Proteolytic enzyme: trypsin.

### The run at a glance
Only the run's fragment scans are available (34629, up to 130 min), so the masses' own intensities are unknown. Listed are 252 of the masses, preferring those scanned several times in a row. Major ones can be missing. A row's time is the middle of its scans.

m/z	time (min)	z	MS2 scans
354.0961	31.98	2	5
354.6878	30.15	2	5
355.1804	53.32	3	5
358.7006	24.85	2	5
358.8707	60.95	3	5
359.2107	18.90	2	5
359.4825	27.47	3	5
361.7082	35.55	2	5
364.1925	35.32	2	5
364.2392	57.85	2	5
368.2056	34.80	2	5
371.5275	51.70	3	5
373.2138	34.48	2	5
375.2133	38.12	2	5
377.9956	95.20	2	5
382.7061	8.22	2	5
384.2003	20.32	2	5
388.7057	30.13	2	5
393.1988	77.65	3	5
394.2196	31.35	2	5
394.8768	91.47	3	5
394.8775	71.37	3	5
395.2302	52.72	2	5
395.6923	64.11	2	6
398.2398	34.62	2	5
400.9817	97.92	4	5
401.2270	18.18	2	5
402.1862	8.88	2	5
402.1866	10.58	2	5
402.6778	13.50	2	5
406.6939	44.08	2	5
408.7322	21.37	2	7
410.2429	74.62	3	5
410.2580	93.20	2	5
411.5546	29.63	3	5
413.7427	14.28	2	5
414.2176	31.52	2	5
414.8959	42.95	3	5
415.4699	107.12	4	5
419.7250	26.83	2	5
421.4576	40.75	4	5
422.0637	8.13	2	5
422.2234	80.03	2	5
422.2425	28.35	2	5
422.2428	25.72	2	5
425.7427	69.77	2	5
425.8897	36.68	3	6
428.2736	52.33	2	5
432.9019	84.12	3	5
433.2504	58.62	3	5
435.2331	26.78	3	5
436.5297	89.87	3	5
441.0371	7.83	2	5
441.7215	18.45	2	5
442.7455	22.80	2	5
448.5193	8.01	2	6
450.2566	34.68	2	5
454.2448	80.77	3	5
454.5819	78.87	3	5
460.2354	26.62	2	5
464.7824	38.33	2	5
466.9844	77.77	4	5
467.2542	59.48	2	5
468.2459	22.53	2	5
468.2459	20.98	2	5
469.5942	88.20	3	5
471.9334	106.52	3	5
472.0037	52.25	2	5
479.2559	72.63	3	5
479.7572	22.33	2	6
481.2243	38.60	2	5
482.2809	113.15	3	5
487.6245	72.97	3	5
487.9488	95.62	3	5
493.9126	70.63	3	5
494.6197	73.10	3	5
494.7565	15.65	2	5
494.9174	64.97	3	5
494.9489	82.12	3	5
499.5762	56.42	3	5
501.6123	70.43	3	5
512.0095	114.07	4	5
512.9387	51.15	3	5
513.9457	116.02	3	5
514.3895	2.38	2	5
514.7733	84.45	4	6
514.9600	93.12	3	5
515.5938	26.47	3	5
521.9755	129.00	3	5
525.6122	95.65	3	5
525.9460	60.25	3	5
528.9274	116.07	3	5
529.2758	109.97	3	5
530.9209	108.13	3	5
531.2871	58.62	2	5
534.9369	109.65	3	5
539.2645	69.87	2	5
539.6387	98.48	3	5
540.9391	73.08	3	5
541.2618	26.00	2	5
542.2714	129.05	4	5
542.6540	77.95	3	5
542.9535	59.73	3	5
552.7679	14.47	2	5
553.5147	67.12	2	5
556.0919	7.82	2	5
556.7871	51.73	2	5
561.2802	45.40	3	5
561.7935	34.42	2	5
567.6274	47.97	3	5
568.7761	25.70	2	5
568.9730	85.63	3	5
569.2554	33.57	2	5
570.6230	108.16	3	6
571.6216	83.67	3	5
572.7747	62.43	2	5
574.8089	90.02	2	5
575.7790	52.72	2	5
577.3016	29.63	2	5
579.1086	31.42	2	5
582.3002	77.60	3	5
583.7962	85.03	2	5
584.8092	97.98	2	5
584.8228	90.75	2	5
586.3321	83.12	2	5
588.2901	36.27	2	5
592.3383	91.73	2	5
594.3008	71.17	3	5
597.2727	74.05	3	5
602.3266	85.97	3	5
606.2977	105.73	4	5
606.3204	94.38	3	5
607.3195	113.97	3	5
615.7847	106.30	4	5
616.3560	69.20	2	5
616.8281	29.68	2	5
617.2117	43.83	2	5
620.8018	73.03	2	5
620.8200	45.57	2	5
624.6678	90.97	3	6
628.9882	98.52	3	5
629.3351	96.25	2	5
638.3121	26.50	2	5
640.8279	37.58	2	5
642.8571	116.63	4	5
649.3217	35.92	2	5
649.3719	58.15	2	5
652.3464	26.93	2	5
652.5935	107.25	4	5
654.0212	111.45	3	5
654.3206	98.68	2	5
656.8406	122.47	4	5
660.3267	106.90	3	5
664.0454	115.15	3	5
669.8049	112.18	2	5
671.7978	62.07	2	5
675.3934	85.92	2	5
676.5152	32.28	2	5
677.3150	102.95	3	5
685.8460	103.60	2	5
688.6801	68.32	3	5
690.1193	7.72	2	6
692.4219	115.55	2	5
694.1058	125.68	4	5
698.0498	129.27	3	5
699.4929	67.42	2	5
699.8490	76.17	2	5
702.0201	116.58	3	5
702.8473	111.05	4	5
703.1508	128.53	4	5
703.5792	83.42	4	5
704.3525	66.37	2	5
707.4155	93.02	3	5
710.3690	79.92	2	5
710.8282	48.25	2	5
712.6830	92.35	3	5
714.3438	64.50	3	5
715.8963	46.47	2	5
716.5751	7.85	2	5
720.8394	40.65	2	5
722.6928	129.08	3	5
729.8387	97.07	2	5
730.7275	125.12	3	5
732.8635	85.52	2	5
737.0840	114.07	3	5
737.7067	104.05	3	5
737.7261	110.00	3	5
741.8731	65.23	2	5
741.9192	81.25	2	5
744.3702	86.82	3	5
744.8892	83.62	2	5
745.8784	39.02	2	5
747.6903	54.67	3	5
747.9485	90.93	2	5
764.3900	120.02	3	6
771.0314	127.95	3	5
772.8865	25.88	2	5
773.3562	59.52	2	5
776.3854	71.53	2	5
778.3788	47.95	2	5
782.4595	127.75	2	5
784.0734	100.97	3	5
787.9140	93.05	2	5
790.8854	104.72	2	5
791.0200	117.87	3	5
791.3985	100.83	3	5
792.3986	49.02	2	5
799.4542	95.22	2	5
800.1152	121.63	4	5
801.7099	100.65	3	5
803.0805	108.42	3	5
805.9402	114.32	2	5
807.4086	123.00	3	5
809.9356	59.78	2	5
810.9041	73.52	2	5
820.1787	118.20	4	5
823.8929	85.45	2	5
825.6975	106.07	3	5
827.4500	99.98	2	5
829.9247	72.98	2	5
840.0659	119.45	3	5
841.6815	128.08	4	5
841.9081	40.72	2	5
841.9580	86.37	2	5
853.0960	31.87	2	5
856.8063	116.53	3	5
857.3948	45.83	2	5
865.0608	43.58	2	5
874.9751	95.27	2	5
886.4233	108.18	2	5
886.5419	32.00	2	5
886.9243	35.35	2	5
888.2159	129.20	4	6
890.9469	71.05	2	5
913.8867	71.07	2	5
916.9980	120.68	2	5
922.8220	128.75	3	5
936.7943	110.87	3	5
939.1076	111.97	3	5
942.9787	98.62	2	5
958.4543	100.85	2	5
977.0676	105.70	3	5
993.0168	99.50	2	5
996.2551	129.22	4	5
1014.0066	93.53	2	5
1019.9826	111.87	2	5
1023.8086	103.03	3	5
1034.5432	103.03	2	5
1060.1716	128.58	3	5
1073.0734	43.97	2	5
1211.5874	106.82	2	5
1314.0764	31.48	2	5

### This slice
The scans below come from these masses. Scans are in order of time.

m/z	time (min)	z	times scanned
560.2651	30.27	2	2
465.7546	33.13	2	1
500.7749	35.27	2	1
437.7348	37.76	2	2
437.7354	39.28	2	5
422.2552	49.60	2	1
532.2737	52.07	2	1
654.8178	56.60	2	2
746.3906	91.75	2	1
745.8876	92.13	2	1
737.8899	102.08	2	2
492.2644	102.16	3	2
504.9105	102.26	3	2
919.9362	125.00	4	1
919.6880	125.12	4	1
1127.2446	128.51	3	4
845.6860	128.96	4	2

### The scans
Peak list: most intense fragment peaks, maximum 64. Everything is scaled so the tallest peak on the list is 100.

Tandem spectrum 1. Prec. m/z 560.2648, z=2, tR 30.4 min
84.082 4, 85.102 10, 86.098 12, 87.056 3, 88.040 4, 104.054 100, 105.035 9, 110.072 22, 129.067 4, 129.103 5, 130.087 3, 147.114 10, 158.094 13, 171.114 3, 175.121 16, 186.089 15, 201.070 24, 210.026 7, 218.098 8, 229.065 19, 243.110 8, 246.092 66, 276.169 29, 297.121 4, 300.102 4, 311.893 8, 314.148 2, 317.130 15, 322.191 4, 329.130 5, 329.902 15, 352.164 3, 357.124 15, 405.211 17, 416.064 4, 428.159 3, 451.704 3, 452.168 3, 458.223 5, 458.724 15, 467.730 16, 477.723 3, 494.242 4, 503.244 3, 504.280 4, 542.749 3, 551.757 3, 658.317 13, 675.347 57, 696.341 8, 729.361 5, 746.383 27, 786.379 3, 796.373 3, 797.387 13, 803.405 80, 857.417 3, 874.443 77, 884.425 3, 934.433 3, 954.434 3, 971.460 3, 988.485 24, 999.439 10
Match: MNAGANGVETR, 99%
Matched peaks:
87.056: immonium N
104.054: immonium M
129.067: AG internal
158.094: y1-NH3+
175.121: y1+
186.089: NA internal
218.098: a2+
229.065: b2-NH3+
243.110: NAG internal
246.092: b2+
276.169: y2+
300.102: b3-NH3+
314.148: NAGA internal
317.130: b3+
357.124: b4-NH3+
405.211: y3+
428.159: b5-NH3+
504.280: y4+
551.757: prec-NH3++
658.317: y6-NH3+
675.347: y6+
729.361: y7-NH3+
746.383: y7+
786.379: y8-NH3+
803.405: y8+
857.417: y9-NH3+
874.443: y9+
971.460: y10-NH3+
988.485: y10+

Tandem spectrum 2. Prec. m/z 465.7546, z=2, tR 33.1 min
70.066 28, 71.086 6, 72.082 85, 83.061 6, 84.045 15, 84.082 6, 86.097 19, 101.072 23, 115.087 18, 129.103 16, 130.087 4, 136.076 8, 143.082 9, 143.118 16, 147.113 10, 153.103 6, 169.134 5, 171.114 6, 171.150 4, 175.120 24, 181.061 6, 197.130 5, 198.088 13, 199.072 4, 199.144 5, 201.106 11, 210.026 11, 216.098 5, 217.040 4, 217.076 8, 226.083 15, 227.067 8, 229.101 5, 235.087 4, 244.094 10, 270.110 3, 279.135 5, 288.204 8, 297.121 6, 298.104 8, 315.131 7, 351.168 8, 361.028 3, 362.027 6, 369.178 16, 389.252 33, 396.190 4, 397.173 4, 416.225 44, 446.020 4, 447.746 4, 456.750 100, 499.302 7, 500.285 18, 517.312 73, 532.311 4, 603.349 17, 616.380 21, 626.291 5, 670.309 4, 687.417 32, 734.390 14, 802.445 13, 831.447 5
Match: QDAVQTIR, 99%
Matched peaks:
72.082: immonium V
84.045: immonium Q-NH3
86.097: immonium L/I
101.072: a1+
143.118: AV-CO internal
171.114: AV internal
175.120: y1+
216.098: a2+
226.083: b2-H2O+
227.067: b2-NH3+
244.094: b2+
288.204: y2+
297.121: b3-H2O+
298.104: b3-NH3+
315.131: b3+
389.252: y3+
396.190: b4-H2O+
397.173: b4-NH3+
456.750: prec-H2O++
499.302: y4-H2O+
500.285: y4-NH3+
517.312: y4+
616.380: y5+
687.417: y6+
802.445: y7+

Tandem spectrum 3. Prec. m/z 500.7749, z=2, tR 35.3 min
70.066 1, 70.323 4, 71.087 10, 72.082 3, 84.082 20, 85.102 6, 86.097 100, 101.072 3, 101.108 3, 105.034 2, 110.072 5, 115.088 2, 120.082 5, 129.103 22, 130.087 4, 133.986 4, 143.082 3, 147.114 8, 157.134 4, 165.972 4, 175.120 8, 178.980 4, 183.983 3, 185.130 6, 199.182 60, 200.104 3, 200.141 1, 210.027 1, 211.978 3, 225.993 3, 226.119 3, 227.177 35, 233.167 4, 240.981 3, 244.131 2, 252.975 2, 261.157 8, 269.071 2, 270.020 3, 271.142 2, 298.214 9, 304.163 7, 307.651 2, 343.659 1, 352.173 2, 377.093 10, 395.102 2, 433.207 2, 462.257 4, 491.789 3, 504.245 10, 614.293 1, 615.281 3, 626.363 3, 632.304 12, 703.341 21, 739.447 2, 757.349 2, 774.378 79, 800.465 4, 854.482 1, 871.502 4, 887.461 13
Match: ILAAQAEER, 99%
Matched peaks:
86.097: immonium L/I
101.072: immonium Q
115.088: AA-CO internal
143.082: AA internal
157.134: LA-CO internal
175.120: y1+
185.130: LA internal
199.182: a2+
200.104: AQ internal
227.177: b2+
271.142: AAQ internal
298.214: b3+
304.163: y2+
307.651: y5-H2O++
343.659: y6-NH3++
352.173: y6++
433.207: y3+
504.245: y4+
614.293: y5-H2O+
615.281: y5-NH3+
632.304: y5+
703.341: y6+
757.349: y7-NH3+
774.378: y7+
887.461: y8+
Probably co-isolated: KALNQAINK [z=2] - y1+ 147.114, b2+ 200.141, y2+ 261.157, b6+ 626.363, b7+ 739.447, y7+ 800.465, y8+ 871.502

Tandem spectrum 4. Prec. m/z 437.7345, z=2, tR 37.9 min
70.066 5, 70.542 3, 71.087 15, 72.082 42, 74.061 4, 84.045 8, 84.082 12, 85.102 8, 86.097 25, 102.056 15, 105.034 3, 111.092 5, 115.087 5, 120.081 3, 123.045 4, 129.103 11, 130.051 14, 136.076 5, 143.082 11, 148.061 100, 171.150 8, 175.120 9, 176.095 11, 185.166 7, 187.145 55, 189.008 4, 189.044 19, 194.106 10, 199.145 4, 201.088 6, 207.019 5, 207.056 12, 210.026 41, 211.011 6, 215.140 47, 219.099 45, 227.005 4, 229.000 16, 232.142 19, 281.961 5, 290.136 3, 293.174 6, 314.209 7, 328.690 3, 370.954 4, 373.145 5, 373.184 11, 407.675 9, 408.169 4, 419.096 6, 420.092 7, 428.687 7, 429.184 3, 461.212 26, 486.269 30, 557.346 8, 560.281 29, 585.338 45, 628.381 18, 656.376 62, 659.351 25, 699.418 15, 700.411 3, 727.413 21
Match: RTDLVAAE, 99%
Matched peaks:
72.082: immonium V
74.061: immonium T
84.045: immonium E-H2O
86.097: immonium L/I
102.056: immonium E
115.087: AA-CO internal
130.051: y1-H2O+
143.082: AA internal
148.061: y1+
201.088: y2-H2O+
219.099: y2+
290.136: y3+
293.174: b5++
328.690: b6++
373.184: b3+
486.269: b4+
557.346: a5+
585.338: b5+
628.381: a6+
656.376: b6+
699.418: a7+
727.413: b7+
Probably co-isolated: TLVVGGDGR [z=2] - y1+ 175.120, b2+ 215.140, y2+ 232.142, b3+ 314.209, y5+ 461.212, y6+ 560.281, y7+ 659.351

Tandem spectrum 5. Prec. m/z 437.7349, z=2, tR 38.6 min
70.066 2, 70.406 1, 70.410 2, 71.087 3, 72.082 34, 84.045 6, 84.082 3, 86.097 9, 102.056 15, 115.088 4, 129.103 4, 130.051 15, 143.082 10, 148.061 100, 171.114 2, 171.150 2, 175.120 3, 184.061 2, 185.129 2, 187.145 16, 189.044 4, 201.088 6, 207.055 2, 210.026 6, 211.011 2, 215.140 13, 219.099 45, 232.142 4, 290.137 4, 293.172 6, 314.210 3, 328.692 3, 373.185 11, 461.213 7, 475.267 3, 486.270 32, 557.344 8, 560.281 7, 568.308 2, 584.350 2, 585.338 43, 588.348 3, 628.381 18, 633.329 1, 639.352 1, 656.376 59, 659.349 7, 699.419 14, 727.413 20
The same precursor as scan 4. Recurring here: that scan's b5+, b5++, b6+, b6++, b7+, y1+, y2+ and y3+.
Match: RTDLVAAE, 99%
Matched peaks:
72.082: immonium V
84.045: immonium E-H2O
86.097: immonium L/I
102.056: immonium E
115.088: AA-CO internal
130.051: y1-H2O+
143.082: AA internal
148.061: y1+
171.114: VA internal
201.088: y2-H2O+
219.099: y2+
290.137: y3+
293.172: b5++
328.692: b6++
373.185: b3+
486.270: b4+
557.344: a5+
568.308: b5-NH3+
585.338: b5+
628.381: a6+
639.352: b6-NH3+
656.376: b6+
699.419: a7+
727.413: b7+
Probably co-isolated: TLVVGGDGR [z=2] - y1+ 175.120, b2+ 215.140, y2+ 232.142, b3+ 314.210, y5+ 461.213, y6+ 560.281, y7+ 659.349

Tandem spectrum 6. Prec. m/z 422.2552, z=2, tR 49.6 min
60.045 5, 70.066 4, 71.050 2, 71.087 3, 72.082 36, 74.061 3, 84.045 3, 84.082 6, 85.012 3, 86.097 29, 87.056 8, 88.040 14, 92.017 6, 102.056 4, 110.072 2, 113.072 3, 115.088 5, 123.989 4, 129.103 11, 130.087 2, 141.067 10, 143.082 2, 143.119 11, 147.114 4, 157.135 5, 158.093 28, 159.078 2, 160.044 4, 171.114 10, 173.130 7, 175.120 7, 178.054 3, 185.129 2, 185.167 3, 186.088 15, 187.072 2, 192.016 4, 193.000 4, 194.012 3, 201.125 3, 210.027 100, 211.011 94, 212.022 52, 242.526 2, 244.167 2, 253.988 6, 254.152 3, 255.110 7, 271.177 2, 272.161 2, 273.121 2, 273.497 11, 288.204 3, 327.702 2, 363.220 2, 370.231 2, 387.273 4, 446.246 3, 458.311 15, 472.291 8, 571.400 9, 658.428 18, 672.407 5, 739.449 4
Match: NASIAVLR, 99%
Matched peaks:
60.045: immonium S
72.082: immonium V
86.097: immonium L/I
87.056: a1+
158.093: a2+
175.120: y1+
186.088: b2+
254.152: ASI-H2O internal
255.110: b3-H2O+
271.177: y2-NH3+
272.161: ASI internal
273.121: b3+
288.204: y2+
387.273: y3+
458.311: y4+
571.400: y5+
658.428: y6+

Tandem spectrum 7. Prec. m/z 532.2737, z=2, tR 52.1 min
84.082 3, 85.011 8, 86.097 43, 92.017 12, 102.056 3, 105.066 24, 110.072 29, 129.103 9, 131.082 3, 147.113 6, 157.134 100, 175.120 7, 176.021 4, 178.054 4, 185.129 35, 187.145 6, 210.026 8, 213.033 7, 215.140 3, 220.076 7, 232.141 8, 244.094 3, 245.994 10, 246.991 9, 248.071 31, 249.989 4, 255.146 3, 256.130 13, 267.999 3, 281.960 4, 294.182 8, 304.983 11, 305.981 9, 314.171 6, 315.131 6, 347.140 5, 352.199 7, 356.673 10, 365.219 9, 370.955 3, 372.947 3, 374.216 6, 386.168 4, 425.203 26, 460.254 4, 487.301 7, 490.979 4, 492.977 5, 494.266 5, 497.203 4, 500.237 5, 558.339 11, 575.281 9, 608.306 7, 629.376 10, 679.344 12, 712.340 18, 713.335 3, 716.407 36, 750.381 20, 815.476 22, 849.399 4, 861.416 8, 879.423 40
Match: AIEAANEAFK, 99%
Matched peaks:
84.082: immonium K-NH3
86.097: immonium L/I
102.056: immonium E
129.103: y1-H2O+
147.113: y1+
157.134: a2+
185.129: b2+
294.182: y2+
314.171: b3+
315.131: ANE internal
365.219: y3+
386.168: EAAN internal
494.266: y4+
608.306: y5+
679.344: y6+
750.381: y7+
861.416: y8-H2O+
879.423: y8+
Probably co-isolated: SC(cam)VSAALAAGR [z=2] - y1+ 175.120, y2+ 232.141, b2+ 248.071, b3+ 347.140, y4+ 374.216, y5+ 487.301, y6+ 558.339, y7+ 629.376, y8+ 716.407, y9+ 815.476

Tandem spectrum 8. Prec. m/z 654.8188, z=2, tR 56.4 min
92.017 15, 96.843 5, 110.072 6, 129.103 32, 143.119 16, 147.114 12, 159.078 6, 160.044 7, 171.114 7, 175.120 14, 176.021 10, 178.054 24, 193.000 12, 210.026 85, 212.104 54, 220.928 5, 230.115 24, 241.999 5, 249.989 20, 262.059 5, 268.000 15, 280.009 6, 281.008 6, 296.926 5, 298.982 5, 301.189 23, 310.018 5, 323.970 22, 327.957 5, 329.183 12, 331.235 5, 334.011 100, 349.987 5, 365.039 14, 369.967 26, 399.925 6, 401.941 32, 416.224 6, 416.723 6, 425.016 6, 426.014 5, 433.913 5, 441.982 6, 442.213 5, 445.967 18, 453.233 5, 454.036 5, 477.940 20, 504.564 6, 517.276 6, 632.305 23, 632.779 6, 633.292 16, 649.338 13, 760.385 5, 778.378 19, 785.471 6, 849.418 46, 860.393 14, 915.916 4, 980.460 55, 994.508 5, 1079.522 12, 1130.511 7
Match: ASAVMAEC(cam)SALAK, 99%
Matched peaks:
129.103: y1-H2O+
147.114: y1+
159.078: b2+
212.104: b3-H2O+
230.115: b3+
301.189: a4+
329.183: b4+
331.235: y3+
442.213: b5-H2O+
632.305: y6-NH3+
649.338: y6+
778.378: y7+
849.418: y8+
980.460: y9+
1079.522: y10+

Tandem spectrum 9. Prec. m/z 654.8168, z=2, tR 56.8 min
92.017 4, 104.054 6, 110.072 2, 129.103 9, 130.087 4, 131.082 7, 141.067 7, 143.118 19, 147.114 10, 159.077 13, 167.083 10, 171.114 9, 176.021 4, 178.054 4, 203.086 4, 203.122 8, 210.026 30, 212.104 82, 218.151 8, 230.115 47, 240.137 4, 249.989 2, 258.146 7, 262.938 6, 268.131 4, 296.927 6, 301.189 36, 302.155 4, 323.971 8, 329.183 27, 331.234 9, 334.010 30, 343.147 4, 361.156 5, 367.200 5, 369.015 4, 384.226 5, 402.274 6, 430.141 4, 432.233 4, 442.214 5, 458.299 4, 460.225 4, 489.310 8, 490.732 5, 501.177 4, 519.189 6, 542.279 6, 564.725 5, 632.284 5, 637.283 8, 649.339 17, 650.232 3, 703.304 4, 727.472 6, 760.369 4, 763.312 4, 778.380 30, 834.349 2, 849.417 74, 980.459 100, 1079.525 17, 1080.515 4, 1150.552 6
Same precursor as scan 8 and at about the same time. The peaks in common include that scan's b4+, y1+, y3+, y6+, y7+, y8+, y9+ and y10+.
Match: ASAVMAEC(cam)SALAK, 99%
Matched peaks:
104.054: immonium M
129.103: y1-H2O+
130.087: y1-NH3+
131.082: a2+
141.067: b2-H2O+
143.118: AV-CO internal
147.114: y1+
159.077: b2+
171.114: AV internal
203.086: MA internal
212.104: b3-H2O+
218.151: y2+
230.115: b3+
240.137: SAV-H2O internal
258.146: SAV internal
301.189: a4+
302.155: AVM internal
329.183: b4+
331.234: y3+
402.274: y4+
432.233: a5+
442.214: b5-H2O+
460.225: b5+
489.310: y5+
490.732: y9++
649.339: y6+
760.369: y7-H2O+
778.380: y7+
849.417: y8+
980.459: y9+
1079.525: y10+

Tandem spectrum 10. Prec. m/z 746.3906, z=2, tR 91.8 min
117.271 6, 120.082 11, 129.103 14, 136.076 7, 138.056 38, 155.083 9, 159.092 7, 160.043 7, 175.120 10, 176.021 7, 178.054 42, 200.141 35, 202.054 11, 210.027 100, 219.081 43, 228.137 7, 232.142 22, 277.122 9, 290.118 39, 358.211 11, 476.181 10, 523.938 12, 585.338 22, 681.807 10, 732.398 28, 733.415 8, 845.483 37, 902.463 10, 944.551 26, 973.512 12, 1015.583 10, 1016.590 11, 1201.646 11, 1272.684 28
Match: AM(ox)AADAVLFGAVGGPK at M+1, 99%
Matched peaks:
120.082: immonium F
129.103: y1-H2O+
219.081: b2+
290.118: b3+
358.211: y4+
476.181: b5+
585.338: y7+
732.398: y8+
845.483: y9+
944.551: y10+
1015.583: y11+
1016.590: y11+ M+1
1201.646: y13+
1272.684: y14+

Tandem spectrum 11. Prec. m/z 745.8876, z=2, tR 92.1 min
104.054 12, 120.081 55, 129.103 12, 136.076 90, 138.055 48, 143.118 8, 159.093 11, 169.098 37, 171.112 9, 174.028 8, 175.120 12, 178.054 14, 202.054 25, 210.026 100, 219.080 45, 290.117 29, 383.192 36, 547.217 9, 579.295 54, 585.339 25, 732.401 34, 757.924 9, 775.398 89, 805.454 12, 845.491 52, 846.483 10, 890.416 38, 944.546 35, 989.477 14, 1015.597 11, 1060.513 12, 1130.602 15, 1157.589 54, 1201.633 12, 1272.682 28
Match: AM(ox)AADAVLFGAVGGPK, 99%
Matched peaks:
104.054: immonium M
120.081: immonium F
129.103: y1-H2O+
219.080: b2+
290.117: b3+
547.217: b6+
585.339: y7+
732.401: y8+
845.491: y9+
944.546: y10+
1015.597: y11+
1130.602: y12+
1272.682: y14+

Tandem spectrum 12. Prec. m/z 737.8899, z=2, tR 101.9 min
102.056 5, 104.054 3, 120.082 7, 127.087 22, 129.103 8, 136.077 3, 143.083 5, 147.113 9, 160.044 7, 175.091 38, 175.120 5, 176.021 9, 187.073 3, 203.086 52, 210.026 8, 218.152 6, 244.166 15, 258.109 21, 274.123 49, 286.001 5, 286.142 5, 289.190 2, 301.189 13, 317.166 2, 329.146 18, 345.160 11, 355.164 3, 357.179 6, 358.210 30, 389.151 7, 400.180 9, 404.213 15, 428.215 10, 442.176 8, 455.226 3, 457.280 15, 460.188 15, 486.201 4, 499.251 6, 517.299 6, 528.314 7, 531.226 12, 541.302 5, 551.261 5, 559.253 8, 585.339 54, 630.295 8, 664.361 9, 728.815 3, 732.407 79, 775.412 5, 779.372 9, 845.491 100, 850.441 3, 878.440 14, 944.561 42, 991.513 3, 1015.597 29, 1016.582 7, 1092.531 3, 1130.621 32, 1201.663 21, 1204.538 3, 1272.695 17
Relative to scan 11, the neutral mass is about 16.00 Da lighter. Shared peaks include that scan's y7+, y8+, y9+, y10+, y11+, y12+ and y14+. Moved by the same mass: that scan's b2+ to 203.086, b3+ to 274.123, b6+ to 531.226.
Match: AMAADAVLFGAVGGPK, 99%
Matched peaks:
104.054: immonium M
120.082: immonium F
129.103: y1-H2O+
143.083: AA internal
147.113: y1+
175.091: a2+
187.073: AD internal
203.086: b2+
244.166: y2+
258.109: AAD internal
274.123: b3+
286.142: DAV internal
301.189: y3+
317.166: a4+
329.146: AADA internal
345.160: b4+
357.179: ADAV internal
358.210: y4+
389.151: MAAD internal
442.176: b5-H2O+
457.280: y5+
460.188: b5+
528.314: y6+
531.226: b6+
585.339: y7+
630.295: b7+
732.407: y8+
845.491: y9+
944.561: y10+
1015.597: y11+
1130.621: y12+
1201.663: y13+
1272.695: y14+

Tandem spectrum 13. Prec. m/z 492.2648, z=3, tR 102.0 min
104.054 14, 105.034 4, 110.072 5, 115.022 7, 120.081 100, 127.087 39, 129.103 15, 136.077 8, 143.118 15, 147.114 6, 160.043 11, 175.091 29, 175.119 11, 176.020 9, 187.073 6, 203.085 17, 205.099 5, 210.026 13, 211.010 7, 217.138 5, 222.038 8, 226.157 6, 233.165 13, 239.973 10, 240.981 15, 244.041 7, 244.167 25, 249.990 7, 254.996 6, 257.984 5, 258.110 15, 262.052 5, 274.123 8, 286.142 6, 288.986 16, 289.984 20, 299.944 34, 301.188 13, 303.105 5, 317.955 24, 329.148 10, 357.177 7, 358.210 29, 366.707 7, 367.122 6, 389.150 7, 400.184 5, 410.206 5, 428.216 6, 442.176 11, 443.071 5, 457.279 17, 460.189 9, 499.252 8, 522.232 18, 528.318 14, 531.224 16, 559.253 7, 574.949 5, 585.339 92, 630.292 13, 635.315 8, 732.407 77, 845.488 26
The same neutral mass as scan 12, in a different charge state and at about the same time. Shared peaks include scan 12's y2+, y3+, y4+, y5+, y6+, y7+, y8+ and y9+.
Match: AMAADAVLFGAVGGPK, 99%
Matched peaks:
104.054: immonium M
120.081: immonium F
129.103: y1-H2O+
147.114: y1+
175.091: a2+
187.073: AD internal
203.085: b2+
205.099: FG internal
226.157: y2-H2O+
244.167: y2+
258.110: AAD internal
274.123: b3+
286.142: DAV internal
301.188: y3+
329.148: AADA internal
357.177: ADAV internal
358.210: y4+
366.707: y8++
389.150: MAAD internal
442.176: b5-H2O+
457.279: y5+
460.189: b5+
528.318: y6+
531.224: b6+
585.339: y7+
630.292: b7+
732.407: y8+
845.488: y9+

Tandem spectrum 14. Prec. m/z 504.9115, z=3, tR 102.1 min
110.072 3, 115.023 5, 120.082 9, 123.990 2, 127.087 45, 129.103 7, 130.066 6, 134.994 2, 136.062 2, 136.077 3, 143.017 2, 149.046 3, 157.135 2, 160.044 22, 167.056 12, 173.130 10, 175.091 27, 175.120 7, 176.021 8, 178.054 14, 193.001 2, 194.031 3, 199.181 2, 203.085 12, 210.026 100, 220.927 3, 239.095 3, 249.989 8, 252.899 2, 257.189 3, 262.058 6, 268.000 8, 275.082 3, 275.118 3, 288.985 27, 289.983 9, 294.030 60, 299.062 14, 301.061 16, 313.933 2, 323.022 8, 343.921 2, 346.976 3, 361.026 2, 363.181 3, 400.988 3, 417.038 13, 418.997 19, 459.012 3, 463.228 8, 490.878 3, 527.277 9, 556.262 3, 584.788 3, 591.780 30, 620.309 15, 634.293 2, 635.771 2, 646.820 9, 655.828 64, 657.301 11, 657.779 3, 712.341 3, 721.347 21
Match: AMAADQSAPRGFYK, 50%
Matched peaks:
120.082: immonium F
129.103: y1-H2O+
136.077: immonium Y
175.091: a2+
203.085: b2+
527.277: y9++
584.788: y10++
620.309: y11++
646.820: y12-H2O++
655.828: y12++
712.341: y13-H2O++
721.347: y13++

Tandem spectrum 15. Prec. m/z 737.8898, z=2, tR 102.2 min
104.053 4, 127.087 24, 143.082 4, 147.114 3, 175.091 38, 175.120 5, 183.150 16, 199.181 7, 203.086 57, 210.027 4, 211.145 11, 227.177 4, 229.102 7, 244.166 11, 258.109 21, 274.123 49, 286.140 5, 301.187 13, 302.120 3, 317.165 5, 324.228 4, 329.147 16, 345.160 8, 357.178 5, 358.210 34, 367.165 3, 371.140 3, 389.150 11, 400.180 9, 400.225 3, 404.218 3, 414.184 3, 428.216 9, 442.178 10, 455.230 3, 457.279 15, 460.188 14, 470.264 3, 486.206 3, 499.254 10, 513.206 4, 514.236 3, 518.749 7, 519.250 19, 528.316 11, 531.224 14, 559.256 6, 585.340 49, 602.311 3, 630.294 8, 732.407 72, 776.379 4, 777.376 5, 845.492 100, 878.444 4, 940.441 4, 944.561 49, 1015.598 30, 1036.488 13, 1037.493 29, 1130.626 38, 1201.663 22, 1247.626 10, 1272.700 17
The same precursor as scan 12 and at about the same time. The peaks in common include scan 12's y7+, y8+, y9+, y10+, y11+, y12+, y13+ and y14+.
Match: AMAADAVLFGAVGGPK, 99%
Matched peaks:
104.053: immonium M
143.082: AA internal
147.114: y1+
175.091: a2+
203.086: b2+
244.166: y2+
258.109: AAD internal
274.123: b3+
286.140: DAV internal
301.187: y3+
317.165: a4+
329.147: AADA internal
345.160: b4+
357.178: ADAV internal
358.210: y4+
389.150: MAAD internal
442.178: b5-H2O+
457.279: y5+
460.188: b5+
528.316: y6+
531.224: b6+
585.340: y7+
630.294: b7+
732.407: y8+
845.492: y9+
944.561: y10+
1015.598: y11+
1130.626: y12+
1201.663: y13+
1272.700: y14+

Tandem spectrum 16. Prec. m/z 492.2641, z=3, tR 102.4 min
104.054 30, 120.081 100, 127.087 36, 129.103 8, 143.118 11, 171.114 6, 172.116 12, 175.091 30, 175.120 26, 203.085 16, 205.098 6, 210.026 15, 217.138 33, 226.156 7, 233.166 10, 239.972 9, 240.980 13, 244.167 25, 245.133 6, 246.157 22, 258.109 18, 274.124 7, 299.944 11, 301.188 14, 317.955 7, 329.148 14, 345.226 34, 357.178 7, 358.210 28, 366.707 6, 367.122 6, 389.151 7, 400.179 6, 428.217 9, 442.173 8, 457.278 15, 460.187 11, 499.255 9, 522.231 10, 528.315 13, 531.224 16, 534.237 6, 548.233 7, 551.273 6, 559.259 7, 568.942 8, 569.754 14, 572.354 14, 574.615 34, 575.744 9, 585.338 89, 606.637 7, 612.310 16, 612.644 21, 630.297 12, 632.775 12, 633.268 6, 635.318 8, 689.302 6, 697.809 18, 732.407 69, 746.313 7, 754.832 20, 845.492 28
Same precursor as scan 13 and at about the same time. Recurring here: that scan's y3+, y4+, y5+, y6+, y7+, y8+, y8++ and y9+.
Match: AMAADAVLFGAVGGPK, 99%
Matched peaks:
104.054: immonium M
120.081: immonium F
129.103: y1-H2O+
143.118: AV-CO internal
171.114: AV internal
175.091: a2+
203.085: b2+
205.098: FG internal
226.156: y2-H2O+
244.167: y2+
258.109: AAD internal
274.124: b3+
301.188: y3+
329.148: AADA internal
357.178: ADAV internal
358.210: y4+
366.707: y8++
389.151: MAAD internal
442.173: b5-H2O+
457.278: y5+
460.187: b5+
528.315: y6+
531.224: b6+
585.338: y7+
630.297: b7+
732.407: y8+
845.492: y9+

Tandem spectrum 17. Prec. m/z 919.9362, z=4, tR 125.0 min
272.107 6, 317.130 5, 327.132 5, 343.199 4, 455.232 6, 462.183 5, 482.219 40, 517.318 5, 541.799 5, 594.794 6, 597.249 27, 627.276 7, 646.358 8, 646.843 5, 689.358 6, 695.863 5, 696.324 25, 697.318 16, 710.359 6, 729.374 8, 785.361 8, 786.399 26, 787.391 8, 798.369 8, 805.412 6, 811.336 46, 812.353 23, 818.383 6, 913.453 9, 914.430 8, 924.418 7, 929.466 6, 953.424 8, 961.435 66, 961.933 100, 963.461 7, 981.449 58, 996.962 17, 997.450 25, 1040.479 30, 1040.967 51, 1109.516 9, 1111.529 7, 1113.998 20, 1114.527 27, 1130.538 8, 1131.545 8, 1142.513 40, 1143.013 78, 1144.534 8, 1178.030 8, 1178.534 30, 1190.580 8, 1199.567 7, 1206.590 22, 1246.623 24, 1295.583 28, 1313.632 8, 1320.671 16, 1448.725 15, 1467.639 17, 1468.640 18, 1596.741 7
Match: AKGFLQC(cam)GVSTGLAGFSAPNDKGDWQGLDVDFC(cam)R at M+3, 85%; or AKGFLQ(deam)C(cam)GVSTGLAGFSAPNDKGDWQGLDVDFC(cam)R at M+2, 15%
The 1 Da shift has two readings: isotope or deamidation.
Matched peaks, assuming the first:
317.130: C(cam)GV internal
327.132: PND internal
343.199: TGLA internal
482.219: y3+
517.318: b5+
594.794: b12-H2O++
597.249: y4+
627.276: PNDKGD internal
695.863: b14++
696.324: y5+
787.391: b7-H2O+
798.369: y13++
805.412: b7+
811.336: y6+
924.418: y7+
961.435: y16++
961.933: y16++ M+1
981.449: y8+
996.962: y17++
1040.479: y18++
1109.516: y9+
1113.998: y19++
1131.545: b11-H2O+
1142.513: y20++
1143.013: y20++ M+1
1178.030: y21++
1178.534: y21++ M+1
1206.590: b12+
1295.583: y10+
1467.639: y12+
1468.640: y12+ M+1
1596.741: b31++

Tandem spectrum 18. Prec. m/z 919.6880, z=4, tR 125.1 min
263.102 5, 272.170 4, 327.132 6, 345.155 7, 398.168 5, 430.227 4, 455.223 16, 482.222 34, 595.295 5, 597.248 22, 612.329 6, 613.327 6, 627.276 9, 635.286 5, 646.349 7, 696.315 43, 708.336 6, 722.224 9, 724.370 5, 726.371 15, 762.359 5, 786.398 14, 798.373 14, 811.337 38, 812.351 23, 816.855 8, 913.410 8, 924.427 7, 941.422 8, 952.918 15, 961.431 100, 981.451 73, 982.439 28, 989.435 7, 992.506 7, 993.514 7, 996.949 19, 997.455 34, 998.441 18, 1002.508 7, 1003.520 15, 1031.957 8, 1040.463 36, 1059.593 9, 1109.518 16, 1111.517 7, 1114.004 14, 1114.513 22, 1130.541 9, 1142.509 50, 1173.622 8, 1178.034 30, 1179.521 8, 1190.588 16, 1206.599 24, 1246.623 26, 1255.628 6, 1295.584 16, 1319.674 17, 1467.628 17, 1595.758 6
Match: AKGFLQC(cam)GVSTGLAGFSAPNDKGDWQGLDVDFC(cam)R at M+2, 99%
Matched peaks:
263.102: DF internal
327.132: PND internal
398.168: APND internal
455.223: PNDK internal
482.222: y3+
595.295: b12-NH3++
597.248: y4+
627.276: PNDKGD internal
696.315: y5+
724.370: b15++
798.373: y13++
811.337: y6+
924.427: y7+
952.918: y16-NH3++
961.431: y16++
981.451: y8+
996.949: y17++
997.455: y17++ M+1
1031.957: y18-NH3++
1040.463: y18++
1109.518: y9+
1114.004: y19++
1114.513: y19++ M+1
1142.509: y20++
1178.034: y21++
1206.599: b12+
1295.584: y10+
1319.674: b13+
1467.628: y12+
1595.758: y13+

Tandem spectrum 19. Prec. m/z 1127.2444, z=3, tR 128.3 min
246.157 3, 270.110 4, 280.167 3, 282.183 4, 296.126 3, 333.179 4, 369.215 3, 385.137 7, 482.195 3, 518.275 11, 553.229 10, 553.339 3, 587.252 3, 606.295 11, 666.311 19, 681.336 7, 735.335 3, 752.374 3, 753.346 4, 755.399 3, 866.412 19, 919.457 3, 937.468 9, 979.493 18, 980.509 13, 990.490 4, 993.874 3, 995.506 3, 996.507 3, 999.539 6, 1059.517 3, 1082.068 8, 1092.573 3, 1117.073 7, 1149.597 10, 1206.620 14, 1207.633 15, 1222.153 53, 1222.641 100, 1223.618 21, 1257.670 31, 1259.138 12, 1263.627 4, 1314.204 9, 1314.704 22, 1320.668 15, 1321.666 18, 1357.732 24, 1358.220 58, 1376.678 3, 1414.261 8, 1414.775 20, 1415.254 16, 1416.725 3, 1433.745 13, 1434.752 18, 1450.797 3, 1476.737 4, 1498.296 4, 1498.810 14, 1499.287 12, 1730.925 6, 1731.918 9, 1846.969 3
Match: DGPDPALSLAPIATATAEVIGRPVGFAADC(cam)IGEK, 90%
Matched peaks:
270.110: b3+
282.183: PAL internal
333.179: y3+
369.215: PALS internal
385.137: b4+
482.195: b5+
553.229: b6+
553.339: PALSLA internal
606.295: y5+
666.311: b7+
735.335: b8-H2O+
753.346: b8+
919.457: b10-H2O+
937.468: b10+
995.506: y19++
1117.073: y22++
1222.153: y24++
1257.670: y25++
1314.204: y26++
1314.704: y26++ M+1
1357.732: y27++
1414.261: y28++
1414.775: y28++ M+1
1476.737: y14+
1498.296: y30++

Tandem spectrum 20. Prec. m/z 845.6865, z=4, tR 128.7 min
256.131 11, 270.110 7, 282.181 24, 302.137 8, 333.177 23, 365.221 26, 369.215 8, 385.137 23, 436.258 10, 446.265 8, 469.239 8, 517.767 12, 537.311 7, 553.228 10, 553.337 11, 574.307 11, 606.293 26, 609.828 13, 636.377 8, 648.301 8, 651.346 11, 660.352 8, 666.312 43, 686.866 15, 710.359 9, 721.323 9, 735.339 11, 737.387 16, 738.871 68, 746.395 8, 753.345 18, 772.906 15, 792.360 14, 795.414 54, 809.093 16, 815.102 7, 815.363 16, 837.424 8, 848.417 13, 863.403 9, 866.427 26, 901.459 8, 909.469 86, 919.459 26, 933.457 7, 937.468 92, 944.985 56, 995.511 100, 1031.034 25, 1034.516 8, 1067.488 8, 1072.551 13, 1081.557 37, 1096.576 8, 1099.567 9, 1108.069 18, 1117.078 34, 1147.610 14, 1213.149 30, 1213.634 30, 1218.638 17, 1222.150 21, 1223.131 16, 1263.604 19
The same neutral mass as scan 19, at another charge and at about the same time. The peaks in common include scan 19's b7+, b8+, b10+, y3+, y5+, y19++, y22++ and y24++.
Match: DGPDPALSLAPIATATAEVIGRPVGFAADC(cam)IGEK, 99%
Matched peaks:
270.110: b3+
282.181: PAL internal
302.137: TAE internal
333.177: y3+
369.215: PALS internal
385.137: b4+
446.265: y4+
553.228: b6+
553.337: PALSLA internal
606.293: y5+
648.301: b7-H2O+
666.312: b7+
710.359: y13++
721.323: y6+
735.339: b8-H2O+
738.871: y14++
753.345: b8+
792.360: y7+
795.414: y15++
815.102: y24+++
848.417: b9-H2O+
863.403: y8+
866.427: b9+
909.469: y17++
919.459: b10-H2O+
937.468: b10+
944.985: y18++
995.511: y19++
1031.034: y20++
1034.516: b11+
1067.488: y10+
1072.551: y21-H2O++
1081.557: y21++
1108.069: y22-H2O++
1117.078: y22++
1147.610: b12+
1213.149: y24-H2O++
1213.634: y24-NH3++
1218.638: b13+
1222.150: y24++
1263.604: y12+

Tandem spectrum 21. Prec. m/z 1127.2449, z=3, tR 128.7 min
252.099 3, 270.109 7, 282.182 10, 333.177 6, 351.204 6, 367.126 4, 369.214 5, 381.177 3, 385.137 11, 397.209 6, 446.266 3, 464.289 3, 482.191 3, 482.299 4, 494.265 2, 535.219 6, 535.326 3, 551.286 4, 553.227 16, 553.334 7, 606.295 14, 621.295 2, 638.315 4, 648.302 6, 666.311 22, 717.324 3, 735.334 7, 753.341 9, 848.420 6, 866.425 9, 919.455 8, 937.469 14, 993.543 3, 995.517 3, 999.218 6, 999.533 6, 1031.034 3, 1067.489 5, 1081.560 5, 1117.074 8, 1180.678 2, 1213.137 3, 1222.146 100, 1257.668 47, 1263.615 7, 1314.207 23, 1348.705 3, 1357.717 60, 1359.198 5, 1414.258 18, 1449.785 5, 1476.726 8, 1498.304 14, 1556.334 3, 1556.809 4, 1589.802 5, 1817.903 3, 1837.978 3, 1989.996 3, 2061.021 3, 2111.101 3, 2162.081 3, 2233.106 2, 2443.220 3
Same precursor as scan 19 and at about the same time. Recurring here: that scan's y19++, y22++, y24++, y25++, y26++, y27++, y28++ and y30++.
Match: DGPDPALSLAPIATATAEVIGRPVGFAADC(cam)IGEK, 99%
Matched peaks:
252.099: b3-H2O+
270.109: b3+
282.182: PAL internal
333.177: y3+
367.126: b4-H2O+
369.214: PALS internal
381.177: PDPA internal
385.137: b4+
397.209: DPAL internal
446.266: y4+
482.191: b5+
482.299: PALSL internal
494.265: PDPAL internal
535.219: b6-H2O+
553.227: b6+
553.334: PALSLA internal
606.295: y5+
638.315: a7+
648.302: b7-H2O+
666.311: b7+
735.334: b8-H2O+
753.341: b8+
848.420: b9-H2O+
866.425: b9+
919.455: b10-H2O+
937.469: b10+
995.517: y19++
1031.034: y20++
1067.489: y10+
1081.560: y21++
1117.074: y22++
1213.137: y24-H2O++
1222.146: y24++
1257.668: y25++
1263.615: y12+
1314.207: y26++
1348.705: y27-H2O++
1357.717: y27++
1414.258: y28++
1449.785: y29++
1476.726: y14+
1498.304: y30++
1589.802: y15+
1817.903: y17+
1989.996: y19+
2061.021: y20+
2162.081: y21+
2233.106: y22+
2443.220: y24+

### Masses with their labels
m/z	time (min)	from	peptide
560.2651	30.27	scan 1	MNAGANGVETR
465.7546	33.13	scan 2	QDAVQTIR
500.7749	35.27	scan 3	ILAAQAEER
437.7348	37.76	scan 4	RTDLVAAE
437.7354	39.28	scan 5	RTDLVAAE
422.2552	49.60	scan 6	NASIAVLR
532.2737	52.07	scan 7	AIEAANEAFK
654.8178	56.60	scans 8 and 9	ASAVMAEC(cam)SALAK
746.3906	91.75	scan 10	AM(ox)AADAVLFGAVGGPK at M+1
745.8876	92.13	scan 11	AM(ox)AADAVLFGAVGGPK
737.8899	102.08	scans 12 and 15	AMAADAVLFGAVGGPK
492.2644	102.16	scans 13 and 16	AMAADAVLFGAVGGPK
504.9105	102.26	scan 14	AMAADQSAPRGFYK (only a guess)
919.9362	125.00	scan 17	AKGFLQC(cam)GVSTGLAGFSAPNDKGDWQGLDVDFC(cam)R at M+3
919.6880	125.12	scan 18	AKGFLQC(cam)GVSTGLAGFSAPNDKGDWQGLDVDFC(cam)R at M+2
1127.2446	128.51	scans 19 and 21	DGPDPALSLAPIATATAEVIGRPVGFAADC(cam)IGEK
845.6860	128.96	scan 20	DGPDPALSLAPIATATAEVIGRPVGFAADC(cam)IGEK